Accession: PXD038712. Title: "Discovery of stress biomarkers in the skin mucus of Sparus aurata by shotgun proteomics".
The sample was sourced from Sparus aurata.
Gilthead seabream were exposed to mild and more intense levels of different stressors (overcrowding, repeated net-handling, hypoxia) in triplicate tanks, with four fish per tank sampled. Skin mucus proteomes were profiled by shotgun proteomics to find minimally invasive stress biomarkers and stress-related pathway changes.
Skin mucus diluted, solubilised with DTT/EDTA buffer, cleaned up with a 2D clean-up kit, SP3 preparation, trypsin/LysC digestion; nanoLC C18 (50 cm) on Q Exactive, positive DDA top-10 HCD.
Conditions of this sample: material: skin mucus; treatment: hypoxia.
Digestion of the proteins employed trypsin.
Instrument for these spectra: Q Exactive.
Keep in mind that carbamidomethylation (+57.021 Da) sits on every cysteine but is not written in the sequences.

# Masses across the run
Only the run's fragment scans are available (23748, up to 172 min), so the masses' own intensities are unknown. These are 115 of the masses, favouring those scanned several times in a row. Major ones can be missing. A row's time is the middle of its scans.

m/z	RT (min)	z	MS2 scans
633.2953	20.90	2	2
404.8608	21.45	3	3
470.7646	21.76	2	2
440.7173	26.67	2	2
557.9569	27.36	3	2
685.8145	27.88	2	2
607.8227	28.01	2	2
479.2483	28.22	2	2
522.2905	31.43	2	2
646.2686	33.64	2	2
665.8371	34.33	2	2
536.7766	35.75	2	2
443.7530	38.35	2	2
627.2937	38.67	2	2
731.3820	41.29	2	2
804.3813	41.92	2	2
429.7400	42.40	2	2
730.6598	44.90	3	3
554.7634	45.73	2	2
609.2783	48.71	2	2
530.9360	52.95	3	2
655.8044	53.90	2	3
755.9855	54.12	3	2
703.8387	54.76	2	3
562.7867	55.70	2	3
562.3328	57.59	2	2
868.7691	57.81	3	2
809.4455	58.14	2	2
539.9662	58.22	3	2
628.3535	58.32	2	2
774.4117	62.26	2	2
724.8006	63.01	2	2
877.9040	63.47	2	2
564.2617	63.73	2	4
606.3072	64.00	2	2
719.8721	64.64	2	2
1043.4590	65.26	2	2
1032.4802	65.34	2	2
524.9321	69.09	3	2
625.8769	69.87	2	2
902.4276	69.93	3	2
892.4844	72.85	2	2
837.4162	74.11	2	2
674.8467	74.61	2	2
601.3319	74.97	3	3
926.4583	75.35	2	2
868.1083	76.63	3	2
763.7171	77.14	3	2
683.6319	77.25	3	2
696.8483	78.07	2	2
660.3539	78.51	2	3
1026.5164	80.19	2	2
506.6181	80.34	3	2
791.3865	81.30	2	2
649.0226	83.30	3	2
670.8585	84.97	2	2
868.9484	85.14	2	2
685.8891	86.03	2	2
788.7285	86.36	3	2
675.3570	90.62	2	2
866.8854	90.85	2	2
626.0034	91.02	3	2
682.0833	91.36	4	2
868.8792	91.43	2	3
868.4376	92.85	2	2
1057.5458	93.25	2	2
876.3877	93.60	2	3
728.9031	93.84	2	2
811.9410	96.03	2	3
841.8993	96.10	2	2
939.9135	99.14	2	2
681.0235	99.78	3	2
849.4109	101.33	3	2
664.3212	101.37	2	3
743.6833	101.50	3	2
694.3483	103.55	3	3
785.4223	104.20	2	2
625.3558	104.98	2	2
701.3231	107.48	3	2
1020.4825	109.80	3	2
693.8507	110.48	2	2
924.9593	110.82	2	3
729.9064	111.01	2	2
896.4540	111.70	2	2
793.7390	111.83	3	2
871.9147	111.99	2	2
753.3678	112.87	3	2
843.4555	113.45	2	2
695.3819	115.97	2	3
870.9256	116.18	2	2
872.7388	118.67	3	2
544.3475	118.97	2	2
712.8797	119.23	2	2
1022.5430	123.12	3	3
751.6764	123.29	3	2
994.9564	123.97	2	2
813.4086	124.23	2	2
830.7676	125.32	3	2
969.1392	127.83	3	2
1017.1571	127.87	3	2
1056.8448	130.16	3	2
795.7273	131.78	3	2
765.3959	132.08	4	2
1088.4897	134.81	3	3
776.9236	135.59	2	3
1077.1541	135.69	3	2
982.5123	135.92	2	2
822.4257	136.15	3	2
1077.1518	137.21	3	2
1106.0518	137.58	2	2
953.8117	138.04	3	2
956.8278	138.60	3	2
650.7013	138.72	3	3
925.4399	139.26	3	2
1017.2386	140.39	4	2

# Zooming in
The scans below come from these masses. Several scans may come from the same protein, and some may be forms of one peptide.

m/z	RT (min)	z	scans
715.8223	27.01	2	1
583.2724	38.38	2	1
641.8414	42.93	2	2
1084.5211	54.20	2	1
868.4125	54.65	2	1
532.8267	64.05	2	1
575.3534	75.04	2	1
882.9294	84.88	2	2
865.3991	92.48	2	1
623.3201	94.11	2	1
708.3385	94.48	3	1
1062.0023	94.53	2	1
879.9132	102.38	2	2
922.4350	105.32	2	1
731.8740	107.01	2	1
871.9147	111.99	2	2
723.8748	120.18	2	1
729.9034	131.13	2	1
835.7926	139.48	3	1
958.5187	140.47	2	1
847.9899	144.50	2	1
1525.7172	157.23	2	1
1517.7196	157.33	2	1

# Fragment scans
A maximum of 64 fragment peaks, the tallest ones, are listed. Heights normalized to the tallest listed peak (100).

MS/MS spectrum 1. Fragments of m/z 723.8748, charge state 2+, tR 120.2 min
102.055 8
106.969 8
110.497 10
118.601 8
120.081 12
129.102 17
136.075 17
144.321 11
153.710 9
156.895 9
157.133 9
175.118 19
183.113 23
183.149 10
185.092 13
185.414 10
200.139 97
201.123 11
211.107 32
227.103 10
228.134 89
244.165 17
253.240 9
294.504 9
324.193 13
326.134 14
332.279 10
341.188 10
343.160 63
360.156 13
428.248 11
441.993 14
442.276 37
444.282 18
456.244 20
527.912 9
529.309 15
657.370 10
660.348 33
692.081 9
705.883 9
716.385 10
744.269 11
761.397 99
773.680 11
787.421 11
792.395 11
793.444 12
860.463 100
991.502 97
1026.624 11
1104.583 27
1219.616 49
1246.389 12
Match: NLDIMVTMSPLGR
Confidence: 99%
Ions assigned:
mz,ion
175.12,y1
442.28,y4
529.31,y5
660.35,y6
761.40,y7
860.46,y8
991.50,y9
1104.58,y10
1219.62,y11
228.13,b2
343.16,b3
456.24,b4
211.11,b2-NH3
326.13,b3-NH3
200.14,a2
428.25,a4
183.11,internal VT-H2O
185.09,internal SP
201.12,internal VT
360.16,internal DIM

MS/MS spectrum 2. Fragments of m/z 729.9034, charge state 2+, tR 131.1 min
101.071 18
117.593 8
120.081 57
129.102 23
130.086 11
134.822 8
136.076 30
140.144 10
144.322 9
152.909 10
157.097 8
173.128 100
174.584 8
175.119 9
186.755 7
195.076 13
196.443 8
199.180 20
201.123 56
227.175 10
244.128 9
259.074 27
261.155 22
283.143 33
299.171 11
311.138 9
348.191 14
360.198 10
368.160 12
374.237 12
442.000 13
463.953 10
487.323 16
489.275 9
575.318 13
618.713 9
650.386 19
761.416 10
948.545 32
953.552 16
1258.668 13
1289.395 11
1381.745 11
Match: TVFYGLQYILNK
Confidence: 99%
Ions assigned:
mz,ion
261.16,y2
374.24,y3
487.32,y4
650.39,y5
948.55,y8
1258.67,y10
201.12,b2
348.19,b3
129.10,y1-H2O
130.09,y1-NH3
244.13,y2-NH3
761.42,y6-NH3
173.13,a2
199.18,internal IL-CO
227.18,internal IL
283.14,internal FY-CO
299.17,internal GLQ
311.14,internal FY
368.16,internal FYG
101.07,imm(Q)
120.08,imm(F)
136.08,imm(Y)

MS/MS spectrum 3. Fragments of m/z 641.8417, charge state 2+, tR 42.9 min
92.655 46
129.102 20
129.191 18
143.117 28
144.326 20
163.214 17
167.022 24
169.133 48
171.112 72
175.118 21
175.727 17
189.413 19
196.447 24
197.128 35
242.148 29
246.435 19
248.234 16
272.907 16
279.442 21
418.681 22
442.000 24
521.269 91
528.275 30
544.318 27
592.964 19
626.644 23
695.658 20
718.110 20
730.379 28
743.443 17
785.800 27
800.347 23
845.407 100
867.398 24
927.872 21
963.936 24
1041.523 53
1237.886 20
Match: VAAPVDADQLQR
Confidence: 99%
Ions assigned:
mz,ion
175.12,y1
544.32,y4
730.38,y6
845.41,y7
1041.52,y9
521.27,y9++
171.11,b2
242.15,b3
143.12,a2
169.13,internal PV-CO
197.13,internal PV

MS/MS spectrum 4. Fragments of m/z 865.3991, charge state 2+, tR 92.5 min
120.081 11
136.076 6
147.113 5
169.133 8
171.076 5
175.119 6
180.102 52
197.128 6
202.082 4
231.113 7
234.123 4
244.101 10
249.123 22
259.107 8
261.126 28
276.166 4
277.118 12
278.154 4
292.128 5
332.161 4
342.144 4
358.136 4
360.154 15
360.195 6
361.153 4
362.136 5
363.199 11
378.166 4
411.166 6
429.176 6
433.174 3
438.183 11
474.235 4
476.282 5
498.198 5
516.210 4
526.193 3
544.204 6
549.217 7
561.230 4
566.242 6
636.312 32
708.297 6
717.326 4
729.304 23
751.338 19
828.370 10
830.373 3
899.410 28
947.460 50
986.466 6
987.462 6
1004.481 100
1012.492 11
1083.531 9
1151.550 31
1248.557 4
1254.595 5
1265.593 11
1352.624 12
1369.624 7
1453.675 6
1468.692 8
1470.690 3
Match: EFTSNFGPVDCLSTR
Confidence: 99%
Ions assigned:
mz,ion
175.12,y1
276.17,y2
363.20,y3
476.28,y4
636.31,y5
751.34,y6
947.46,y8
474.24,y8++
1004.48,y9
1151.55,y10
1265.59,y11
1352.62,y12
1453.68,y13
277.12,b2
378.17,b3
986.47,y9-H2O
987.46,y9-NH3
1248.56,y11-NH3
259.11,b2-H2O
360.15,b3-H2O
561.23,b5-H2O
708.30,b6-H2O
249.12,a2
169.13,internal PV-CO
197.13,internal PV
202.08,internal SN
361.15,internal CLS
120.08,imm(F)

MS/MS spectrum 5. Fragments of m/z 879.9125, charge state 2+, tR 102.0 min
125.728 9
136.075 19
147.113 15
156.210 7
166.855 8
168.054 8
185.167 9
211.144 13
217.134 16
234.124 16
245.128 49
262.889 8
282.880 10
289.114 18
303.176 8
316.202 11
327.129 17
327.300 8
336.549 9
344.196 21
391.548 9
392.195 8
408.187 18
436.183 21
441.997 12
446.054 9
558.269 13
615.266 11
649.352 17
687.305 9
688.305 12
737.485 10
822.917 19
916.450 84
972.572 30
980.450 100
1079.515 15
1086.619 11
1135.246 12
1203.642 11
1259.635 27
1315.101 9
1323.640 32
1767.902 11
Match: SSNFPFVPGQQFEM[+15.9949]K
Confidence: 90%
Ions assigned:
mz,ion
147.11,y1
980.45,y8
1079.52,y9
1323.64,y11
289.11,b3
436.18,b4
916.45,y8-CH4SO
1259.64,y11-CH4SO
408.19,a4
344.20,internal PFV
392.20,internal FPF
558.27,internal PGQQF
687.31,internal PGQQFE

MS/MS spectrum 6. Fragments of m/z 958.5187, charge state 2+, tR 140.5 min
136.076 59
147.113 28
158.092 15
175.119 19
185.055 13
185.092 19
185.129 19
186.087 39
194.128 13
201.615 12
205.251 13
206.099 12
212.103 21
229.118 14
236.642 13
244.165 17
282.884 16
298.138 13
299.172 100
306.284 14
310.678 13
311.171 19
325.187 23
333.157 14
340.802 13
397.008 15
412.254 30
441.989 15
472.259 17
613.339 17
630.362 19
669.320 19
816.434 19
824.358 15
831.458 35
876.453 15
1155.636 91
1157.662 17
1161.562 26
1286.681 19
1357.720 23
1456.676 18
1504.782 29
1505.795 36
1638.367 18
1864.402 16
Match: NALLFAMPNISQEIINK
Confidence: 99%
Ions assigned:
mz,ion
147.11,y1
831.46,y7
1155.64,y10
1286.68,y11
1357.72,y12
1504.78,y13
186.09,b2
299.17,b3
412.25,b4
630.36,b6
613.34,b6-NH3
158.09,a2
185.13,internal AL
212.10,internal PN
325.19,internal PNI
669.32,internal PNISQE
1505.80,y13 isotope

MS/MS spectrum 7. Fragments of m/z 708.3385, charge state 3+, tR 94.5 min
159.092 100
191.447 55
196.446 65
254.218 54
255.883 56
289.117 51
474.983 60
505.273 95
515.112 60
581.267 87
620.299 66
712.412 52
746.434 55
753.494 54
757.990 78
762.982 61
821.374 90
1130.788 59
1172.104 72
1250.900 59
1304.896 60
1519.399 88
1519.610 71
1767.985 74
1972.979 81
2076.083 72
Match: VEVQYETLPGWNSDTSAAR
Confidence: 60%
Ions assigned:
mz,ion
505.27,y5
620.30,y6
821.37,y8
581.27,y11++
159.09,imm(W)

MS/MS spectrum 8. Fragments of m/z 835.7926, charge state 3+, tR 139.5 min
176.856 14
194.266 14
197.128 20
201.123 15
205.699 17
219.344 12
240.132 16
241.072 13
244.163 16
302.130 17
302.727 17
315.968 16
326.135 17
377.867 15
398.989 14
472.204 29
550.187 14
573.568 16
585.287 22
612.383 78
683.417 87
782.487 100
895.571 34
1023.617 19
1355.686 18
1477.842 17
Match: DLENLAGPVNLSTSAQLVAPAAVVR
Confidence: 90%
Ions assigned:
mz,ion
612.38,y6
683.42,y7
782.49,y8
895.57,y9
472.20,b4
585.29,b5
201.12,a2
197.13,internal PV
240.13,internal APA

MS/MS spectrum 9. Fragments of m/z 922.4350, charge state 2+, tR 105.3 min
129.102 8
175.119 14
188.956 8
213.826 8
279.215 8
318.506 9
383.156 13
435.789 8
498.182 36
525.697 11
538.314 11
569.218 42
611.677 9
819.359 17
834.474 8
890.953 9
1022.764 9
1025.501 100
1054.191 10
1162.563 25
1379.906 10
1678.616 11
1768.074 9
Match: EN[-17.0265]GVDAIHPGYGFLSER
Confidence: 35%
Ions assigned:
mz,ion
175.12,y1
1025.50,y9
1162.56,y10
383.16,b4
498.18,b5
569.22,b6
819.36,b8

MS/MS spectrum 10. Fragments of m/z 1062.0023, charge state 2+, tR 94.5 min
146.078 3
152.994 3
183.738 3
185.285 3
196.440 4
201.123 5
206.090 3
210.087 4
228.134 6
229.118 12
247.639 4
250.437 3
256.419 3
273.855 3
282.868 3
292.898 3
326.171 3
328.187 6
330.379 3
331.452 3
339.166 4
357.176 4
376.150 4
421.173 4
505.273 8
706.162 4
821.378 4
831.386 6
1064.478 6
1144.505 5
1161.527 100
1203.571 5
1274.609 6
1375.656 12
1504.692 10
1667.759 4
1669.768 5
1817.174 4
Match: VEVQYETLPGWNSDTSAAR
Confidence: 99%
Ions assigned:
mz,ion
505.27,y5
821.38,y8
1064.48,y10
1161.53,y11
1274.61,y12
1375.66,y13
1504.69,y14
1667.76,y15
229.12,b2
328.19,b3
1144.51,y11-NH3
831.39,b7-H2O
201.12,a2
228.13,internal VQ
339.17,internal EVQ-H2O
357.18,internal EVQ
421.17,internal QYE

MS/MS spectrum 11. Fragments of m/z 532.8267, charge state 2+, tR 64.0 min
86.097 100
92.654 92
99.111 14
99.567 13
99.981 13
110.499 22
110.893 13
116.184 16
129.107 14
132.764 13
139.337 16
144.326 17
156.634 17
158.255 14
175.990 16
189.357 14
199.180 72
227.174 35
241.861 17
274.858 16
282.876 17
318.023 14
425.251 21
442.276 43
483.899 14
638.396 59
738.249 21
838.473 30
Match: LIAEPVPGIR
Confidence: 90%
Ions assigned:
mz,ion
442.28,y4
638.40,y6
838.47,y8
227.17,b2
425.25,y4-NH3
199.18,a2
86.10,imm(L/I)

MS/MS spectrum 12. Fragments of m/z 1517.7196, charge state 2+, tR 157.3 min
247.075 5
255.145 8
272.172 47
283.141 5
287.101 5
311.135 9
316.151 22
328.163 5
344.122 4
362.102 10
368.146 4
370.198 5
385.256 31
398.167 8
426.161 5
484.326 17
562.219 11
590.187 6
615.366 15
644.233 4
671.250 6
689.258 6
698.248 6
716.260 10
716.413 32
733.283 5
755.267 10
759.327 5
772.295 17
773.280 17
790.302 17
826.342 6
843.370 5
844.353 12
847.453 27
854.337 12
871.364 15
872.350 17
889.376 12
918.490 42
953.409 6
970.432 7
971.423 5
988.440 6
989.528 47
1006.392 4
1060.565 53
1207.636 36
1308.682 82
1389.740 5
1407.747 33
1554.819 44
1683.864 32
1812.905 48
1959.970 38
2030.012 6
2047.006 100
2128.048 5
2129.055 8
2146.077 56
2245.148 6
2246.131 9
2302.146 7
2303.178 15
Match: SLDMDGNGVVSFEEFVTFAAAMTMVLPR
Confidence: 99%
Ions assigned:
mz,ion
272.17,y2
385.26,y3
484.33,y4
615.37,y5
716.41,y6
847.45,y7
918.49,y8
989.53,y9
1060.57,y10
1207.64,y11
1308.68,y12
1407.75,y13
1554.82,y14
1683.86,y15
1812.91,y16
1959.97,y17
2047.01,y18
2146.08,y19
2245.15,y20
2302.15,y21
316.15,b3
562.22,b5
733.28,b7
790.30,b8
889.38,b9
988.44,b10
255.15,y2-NH3
1389.74,y13-H2O
2128.05,y19-H2O
2129.06,y19-NH3
716.26,b7-NH3
772.30,b8-H2O
773.28,b8-NH3
871.36,b9-H2O
872.35,b9-NH3
970.43,b10-H2O
971.42,b10-NH3
247.08,internal DM
287.10,internal DGN
328.16,internal GNGV
344.12,internal DGNG
362.10,internal DMD

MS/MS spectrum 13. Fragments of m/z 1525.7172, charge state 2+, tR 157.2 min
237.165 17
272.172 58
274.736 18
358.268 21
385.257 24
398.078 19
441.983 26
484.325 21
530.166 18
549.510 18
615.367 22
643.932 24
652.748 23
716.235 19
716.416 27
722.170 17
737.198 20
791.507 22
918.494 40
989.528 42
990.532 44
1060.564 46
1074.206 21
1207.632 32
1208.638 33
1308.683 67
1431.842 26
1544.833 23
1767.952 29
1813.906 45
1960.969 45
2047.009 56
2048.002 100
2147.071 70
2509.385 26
Relative to scan 12, the neutral mass is about 16.00 Da heavier. Recurring here: scan 12's y5, y6, y8, y9, y10, y11, y12 and y18.
Match: SLDM[+15.9949]DGNGVVSFEEFVTFAAAMTMVLPR
Confidence: 90%
Ions assigned:
mz,ion
272.17,y2
385.26,y3
484.33,y4
615.37,y5
716.42,y6
918.49,y8
989.53,y9
1060.56,y10
1207.63,y11
1308.68,y12
2047.01,y18
990.53,y9 isotope
1208.64,y11 isotope
2048.00,y18 isotope

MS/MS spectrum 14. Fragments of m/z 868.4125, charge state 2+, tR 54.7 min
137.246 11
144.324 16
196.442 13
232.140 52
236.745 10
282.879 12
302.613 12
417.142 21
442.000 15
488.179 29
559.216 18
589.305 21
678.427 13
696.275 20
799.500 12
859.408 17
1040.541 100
Match: [+42.0106]-MNEAAHPQVIQAGDGR
Confidence: 90%
Ions assigned:
mz,ion
232.14,y2
1040.54,y10
589.31,y11++
417.14,b3
488.18,b4
559.22,b5
696.28,b6
859.41,parent-H2O++

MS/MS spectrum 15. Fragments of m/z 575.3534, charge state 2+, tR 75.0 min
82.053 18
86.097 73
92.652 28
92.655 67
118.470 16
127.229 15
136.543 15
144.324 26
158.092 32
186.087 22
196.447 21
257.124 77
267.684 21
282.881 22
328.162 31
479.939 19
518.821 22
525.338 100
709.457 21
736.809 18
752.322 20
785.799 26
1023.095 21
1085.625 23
Match: NAAAIALPPIAK
Confidence: 90%
Ions assigned:
mz,ion
525.34,y5
709.46,y7
186.09,b2
257.12,b3
328.16,b4
158.09,a2
86.10,imm(L/I)

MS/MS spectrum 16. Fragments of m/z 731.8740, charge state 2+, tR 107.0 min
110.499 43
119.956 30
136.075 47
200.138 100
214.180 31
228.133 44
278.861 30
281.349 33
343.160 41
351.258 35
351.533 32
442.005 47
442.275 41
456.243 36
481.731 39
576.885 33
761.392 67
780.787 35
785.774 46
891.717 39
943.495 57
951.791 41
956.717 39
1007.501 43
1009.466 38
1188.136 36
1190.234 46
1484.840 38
Relative to scan 1, the neutral mass is about 16.00 Da heavier. Recurring here: that scan's b2, b3, b4, y4 and y7. Moved by the same mass: that scan's y9 to 1007.50.
Match: NLDIM[+15.9949]VTMSPLGR
Confidence: 90%
Ions assigned:
mz,ion
442.28,y4
761.39,y7
1007.50,y9
228.13,b2
343.16,b3
456.24,b4
943.50,y9-CH4SO
200.14,a2

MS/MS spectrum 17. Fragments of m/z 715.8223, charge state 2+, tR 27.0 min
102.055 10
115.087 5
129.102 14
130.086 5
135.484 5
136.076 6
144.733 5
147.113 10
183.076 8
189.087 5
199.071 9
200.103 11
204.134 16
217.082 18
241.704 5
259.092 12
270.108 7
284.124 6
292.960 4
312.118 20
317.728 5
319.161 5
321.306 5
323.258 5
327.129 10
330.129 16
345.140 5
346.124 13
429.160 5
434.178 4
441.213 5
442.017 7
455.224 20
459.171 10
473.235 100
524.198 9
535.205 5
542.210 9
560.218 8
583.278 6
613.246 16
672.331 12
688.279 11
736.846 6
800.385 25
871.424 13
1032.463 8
Match: [+42.0106]-ASEETAGAAQPGDGK
Confidence: 99%
Ions assigned:
mz,ion
147.11,y1
204.13,y2
319.16,y3
473.24,y5
672.33,y7
800.39,y9
871.42,y10
330.13,b3
459.17,b4
560.22,b5
688.28,b7
129.10,y1-H2O
130.09,y1-NH3
455.22,y5-H2O
583.28,y6-H2O
183.08,b2-H2O
312.12,b3-H2O
542.21,b5-H2O
613.25,b6-H2O
189.09,internal SE-CO
199.07,internal SE-H2O
200.10,internal AQ
217.08,internal SE
259.09,internal EE
270.11,internal PGD
327.13,internal PGDG
346.12,internal SEE
102.06,imm(E)

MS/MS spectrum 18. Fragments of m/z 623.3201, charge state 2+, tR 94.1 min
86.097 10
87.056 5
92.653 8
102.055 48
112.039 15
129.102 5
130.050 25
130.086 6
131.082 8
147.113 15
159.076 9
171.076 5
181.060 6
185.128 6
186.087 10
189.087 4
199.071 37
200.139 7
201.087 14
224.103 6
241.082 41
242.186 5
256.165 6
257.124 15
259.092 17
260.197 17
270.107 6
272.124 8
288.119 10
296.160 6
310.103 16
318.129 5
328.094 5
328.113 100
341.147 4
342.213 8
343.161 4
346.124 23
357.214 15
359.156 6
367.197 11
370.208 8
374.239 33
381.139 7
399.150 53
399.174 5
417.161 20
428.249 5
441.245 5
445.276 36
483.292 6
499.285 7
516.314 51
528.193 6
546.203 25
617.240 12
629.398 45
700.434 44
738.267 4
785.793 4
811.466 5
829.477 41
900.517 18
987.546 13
Match: [+42.0106]-SESAEALAANLK
Confidence: 99%
Ions assigned:
mz,ion
147.11,y1
260.20,y2
374.24,y3
445.28,y4
516.31,y5
629.40,y6
700.43,y7
829.48,y8
900.52,y9
987.55,y10
130.05,b1
259.09,b2
346.12,b3
417.16,b4
546.20,b5
617.24,b6
129.10,y1-H2O
130.09,y1-NH3
242.19,y2-H2O
357.21,y3-NH3
428.25,y4-NH3
499.29,y5-NH3
811.47,y8-H2O
241.08,b2-H2O
328.11,b3-H2O
399.15,b4-H2O
528.19,b5-H2O
102.06,a1
318.13,a3
131.08,internal SA-CO
159.08,internal SA
185.13,internal AL
186.09,internal AN
201.09,internal AE
256.17,internal ALA
257.12,internal AAN
270.11,internal ESA-H2O
272.12,internal AEA
288.12,internal ESA
359.16,internal SAEA
370.21,internal LAAN
86.10,imm(L/I)
87.06,imm(N)

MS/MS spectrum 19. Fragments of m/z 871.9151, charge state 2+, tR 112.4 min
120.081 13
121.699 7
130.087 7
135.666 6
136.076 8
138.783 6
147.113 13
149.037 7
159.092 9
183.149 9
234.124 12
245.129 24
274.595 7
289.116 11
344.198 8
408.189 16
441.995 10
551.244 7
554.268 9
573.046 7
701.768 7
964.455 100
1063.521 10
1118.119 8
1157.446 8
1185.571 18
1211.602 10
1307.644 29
Compared with scan 5, the neutral mass is about 15.99 Da lighter. Shared peaks include scan 5's b3 and y1. Shifted by that mass: that scan's y8 to 964.46, y9 to 1063.52, y11 to 1307.64.
Match: SSNFPFVPGQQFEMK
Confidence: 90%
Ions assigned:
mz,ion
147.11,y1
554.27,y4
964.46,y8
1063.52,y9
1307.64,y11
289.12,b3
130.09,y1-NH3
245.13,internal FP
344.20,internal PFV
120.08,imm(F)

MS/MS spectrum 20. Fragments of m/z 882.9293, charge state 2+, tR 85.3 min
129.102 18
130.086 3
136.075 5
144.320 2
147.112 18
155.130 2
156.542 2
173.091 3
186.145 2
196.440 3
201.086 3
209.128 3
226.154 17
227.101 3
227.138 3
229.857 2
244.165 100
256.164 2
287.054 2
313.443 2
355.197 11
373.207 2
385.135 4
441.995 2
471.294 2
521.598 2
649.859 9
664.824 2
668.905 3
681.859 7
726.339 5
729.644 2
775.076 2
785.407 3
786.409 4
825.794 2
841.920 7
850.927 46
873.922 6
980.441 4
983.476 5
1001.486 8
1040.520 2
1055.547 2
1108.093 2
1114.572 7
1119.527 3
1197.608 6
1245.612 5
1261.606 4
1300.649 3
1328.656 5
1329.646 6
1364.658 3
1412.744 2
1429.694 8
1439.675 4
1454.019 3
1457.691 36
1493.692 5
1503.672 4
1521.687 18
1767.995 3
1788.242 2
Match: EASDLLRSELM[+15.9949]MEPK
Confidence: 75%
Other contenders: EASDLLRSELMM[+15.9949]EPK, probability 25%
Localization is not certain.
Ions assigned, taking the likeliest candidate:
mz,ion
147.11,y1
244.17,y2
373.21,y3
980.44,y8
681.86,y11++
201.09,b2
785.41,b7
1001.49,b9
1114.57,b10
1261.61,b11
1521.69,b13
129.10,y1-H2O
130.09,y1-NH3
226.15,y2-H2O
227.14,y2-NH3
355.20,y3-H2O
649.86,y11-CH4SO++
385.14,b4-H2O
983.48,b9-H2O
1197.61,b11-CH4SO
1328.66,b12-CH4SO
1457.69,b13-CH4SO
1503.67,b13-H2O
173.09,a2
1493.69,a13
850.93,parent-CH4SO++
873.92,parent-H2O++
227.10,internal EP

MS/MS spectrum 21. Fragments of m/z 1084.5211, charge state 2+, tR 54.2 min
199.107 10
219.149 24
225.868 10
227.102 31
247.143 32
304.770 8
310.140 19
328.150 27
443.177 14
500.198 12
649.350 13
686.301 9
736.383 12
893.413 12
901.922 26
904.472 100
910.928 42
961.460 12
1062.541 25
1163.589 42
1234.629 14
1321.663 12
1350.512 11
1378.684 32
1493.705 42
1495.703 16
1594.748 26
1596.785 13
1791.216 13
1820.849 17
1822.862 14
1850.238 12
Match: VFTPETN[+0.9840]GSATGTPASSSSQLK
Confidence: 99%
Ions assigned:
mz,ion
649.35,y6
736.38,y7
904.47,y9
1062.54,y11
1163.59,y12
1234.63,y13
1321.66,y14
1378.68,y15
1493.71,y16
1594.75,y17
1820.85,y19
910.93,y19++
961.46,y20++
247.14,b2
901.92,y19-H2O++
219.15,a2
199.11,internal TP
227.10,internal PE
310.14,internal TPE-H2O
328.15,internal TPE
443.18,internal PETN[+0.9840]
500.20,internal PETN[+0.9840]G

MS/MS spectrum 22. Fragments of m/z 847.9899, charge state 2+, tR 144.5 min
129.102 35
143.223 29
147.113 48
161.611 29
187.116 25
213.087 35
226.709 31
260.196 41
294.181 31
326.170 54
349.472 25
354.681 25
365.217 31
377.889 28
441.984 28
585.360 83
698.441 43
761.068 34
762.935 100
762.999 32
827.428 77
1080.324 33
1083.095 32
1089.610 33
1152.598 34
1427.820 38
Match: GLPPVAAYLDIPDIIK
Confidence: 99%
Ions assigned:
mz,ion
147.11,y1
260.20,y2
585.36,y5
698.44,y6
1089.61,y9
1427.82,y13
762.94,y14++
365.22,b4
129.10,y1-H2O
213.09,internal PD
294.18,internal PPV
326.17,internal DIP

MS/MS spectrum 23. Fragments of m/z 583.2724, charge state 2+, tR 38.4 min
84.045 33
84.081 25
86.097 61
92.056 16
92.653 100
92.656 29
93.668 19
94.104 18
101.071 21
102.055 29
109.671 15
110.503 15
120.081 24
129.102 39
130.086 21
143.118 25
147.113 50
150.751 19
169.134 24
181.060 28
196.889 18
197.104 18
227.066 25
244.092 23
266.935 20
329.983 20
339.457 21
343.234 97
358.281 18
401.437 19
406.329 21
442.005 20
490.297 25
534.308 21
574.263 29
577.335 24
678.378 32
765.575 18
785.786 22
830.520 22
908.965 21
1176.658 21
Match: QDEDTSFPVK
Confidence: 99%
Ions assigned:
mz,ion
147.11,y1
343.23,y3
490.30,y4
577.34,y5
678.38,y6
244.09,b2
129.10,y1-H2O
130.09,y1-NH3
227.07,b2-NH3
101.07,a1
574.26,parent-H2O++
84.05,imm(E-H2O)
84.08,imm(K-NH3)
102.06,imm(E)
120.08,imm(F)

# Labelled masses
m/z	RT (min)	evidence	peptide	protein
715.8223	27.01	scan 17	[+42.0106]-ASEETAGAAQPGDGK	LRBA
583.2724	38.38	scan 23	QDEDTSFPVK	si:ch211-166a6.5
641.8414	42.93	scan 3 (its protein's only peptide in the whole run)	VAAPVDADQLQR	si:dkey-29p10.4 (rests on one peptide)
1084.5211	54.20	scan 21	VFTPETN[+0.9840]GSATGTPASSSSQLK	lima1a
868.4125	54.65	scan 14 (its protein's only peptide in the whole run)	[+42.0106]-MNEAAHPQVIQAGDGR	rassf6 (rests on one peptide)
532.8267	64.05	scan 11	LIAEPVPGIR	UBE2N
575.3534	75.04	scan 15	NAAAIALPPIAK	LRBA
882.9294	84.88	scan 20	EASDLLRSELM[+15.9949]MEPK (site uncertain)	EF-hand domain-containing protein (A0A671W847)
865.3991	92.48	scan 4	EFTSNFGPVDCLSTR	Pyruvate carboxylase (A0A671YZ76)
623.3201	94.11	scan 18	[+42.0106]-SESAEALAANLK	Echotoxin-2-like (A0A671XIL3)
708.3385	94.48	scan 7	VEVQYETLPGWNSDTSAAR (uncertain)	ADSS2, if the peptide is right
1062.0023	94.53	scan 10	VEVQYETLPGWNSDTSAAR	ADSS2
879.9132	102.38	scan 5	SSNFPFVPGQQFEM[+15.9949]K	Galectin (A0A671TPT3)
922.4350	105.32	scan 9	EN[-17.0265]GVDAIHPGYGFLSER (only a guess)	Pyruvate carboxylase (A0A671YZ76), if the peptide is right
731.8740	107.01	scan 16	NLDIM[+15.9949]VTMSPLGR	Echotoxin-2-like (A0A671XIL3)
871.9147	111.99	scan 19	SSNFPFVPGQQFEMK	Galectin (A0A671TPT3)
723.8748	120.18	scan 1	NLDIMVTMSPLGR	Echotoxin-2-like (A0A671XIL3)
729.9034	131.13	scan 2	TVFYGLQYILNK	NAMPT
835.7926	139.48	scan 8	DLENLAGPVNLSTSAQLVAPAAVVR	LRBA
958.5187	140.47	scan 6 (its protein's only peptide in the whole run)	NALLFAMPNISQEIINK	T-cell-specific guanine nucleotide triphosphate-binding protein 1-like (A0A671U4N0) (rests on one peptide)
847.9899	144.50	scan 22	GLPPVAAYLDIPDIIK	Pyruvate carboxylase (A0A671YZ76)
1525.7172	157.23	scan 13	SLDM[+15.9949]DGNGVVSFEEFVTFAAAMTMVLPR	EF-hand domain-containing protein (A0A671W847)
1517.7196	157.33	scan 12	SLDMDGNGVVSFEEFVTFAAAMTMVLPR	EF-hand domain-containing protein (A0A671W847)

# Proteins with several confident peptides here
- Scans 1, 16 and 18: 2 peptides of Echotoxin-2-like (LOC115571285, A0A671XIL3). These scans cover residues 2-13 and 151-163 of its 184 residues.
- Scans 4 and 22: 2 peptides of Pyruvate carboxylase (PC, A0A671YZ76). These scans cover residues 96-111 and 1029-1043 of its 1186 residues. Scan 9 may belong here too.
- Scans 8, 15 and 17: 3 peptides of Neurobeachin (LRBA, A0A671U652). These scans cover residues 9-23, 210-221 and 2061-2085 of its 2863 residues.
- Scans 12, 13 and 20: 2 peptides of EF-hand domain-containing protein (A0A671W847). These scans cover residues 32-46 and 56-83 of its 88 residues.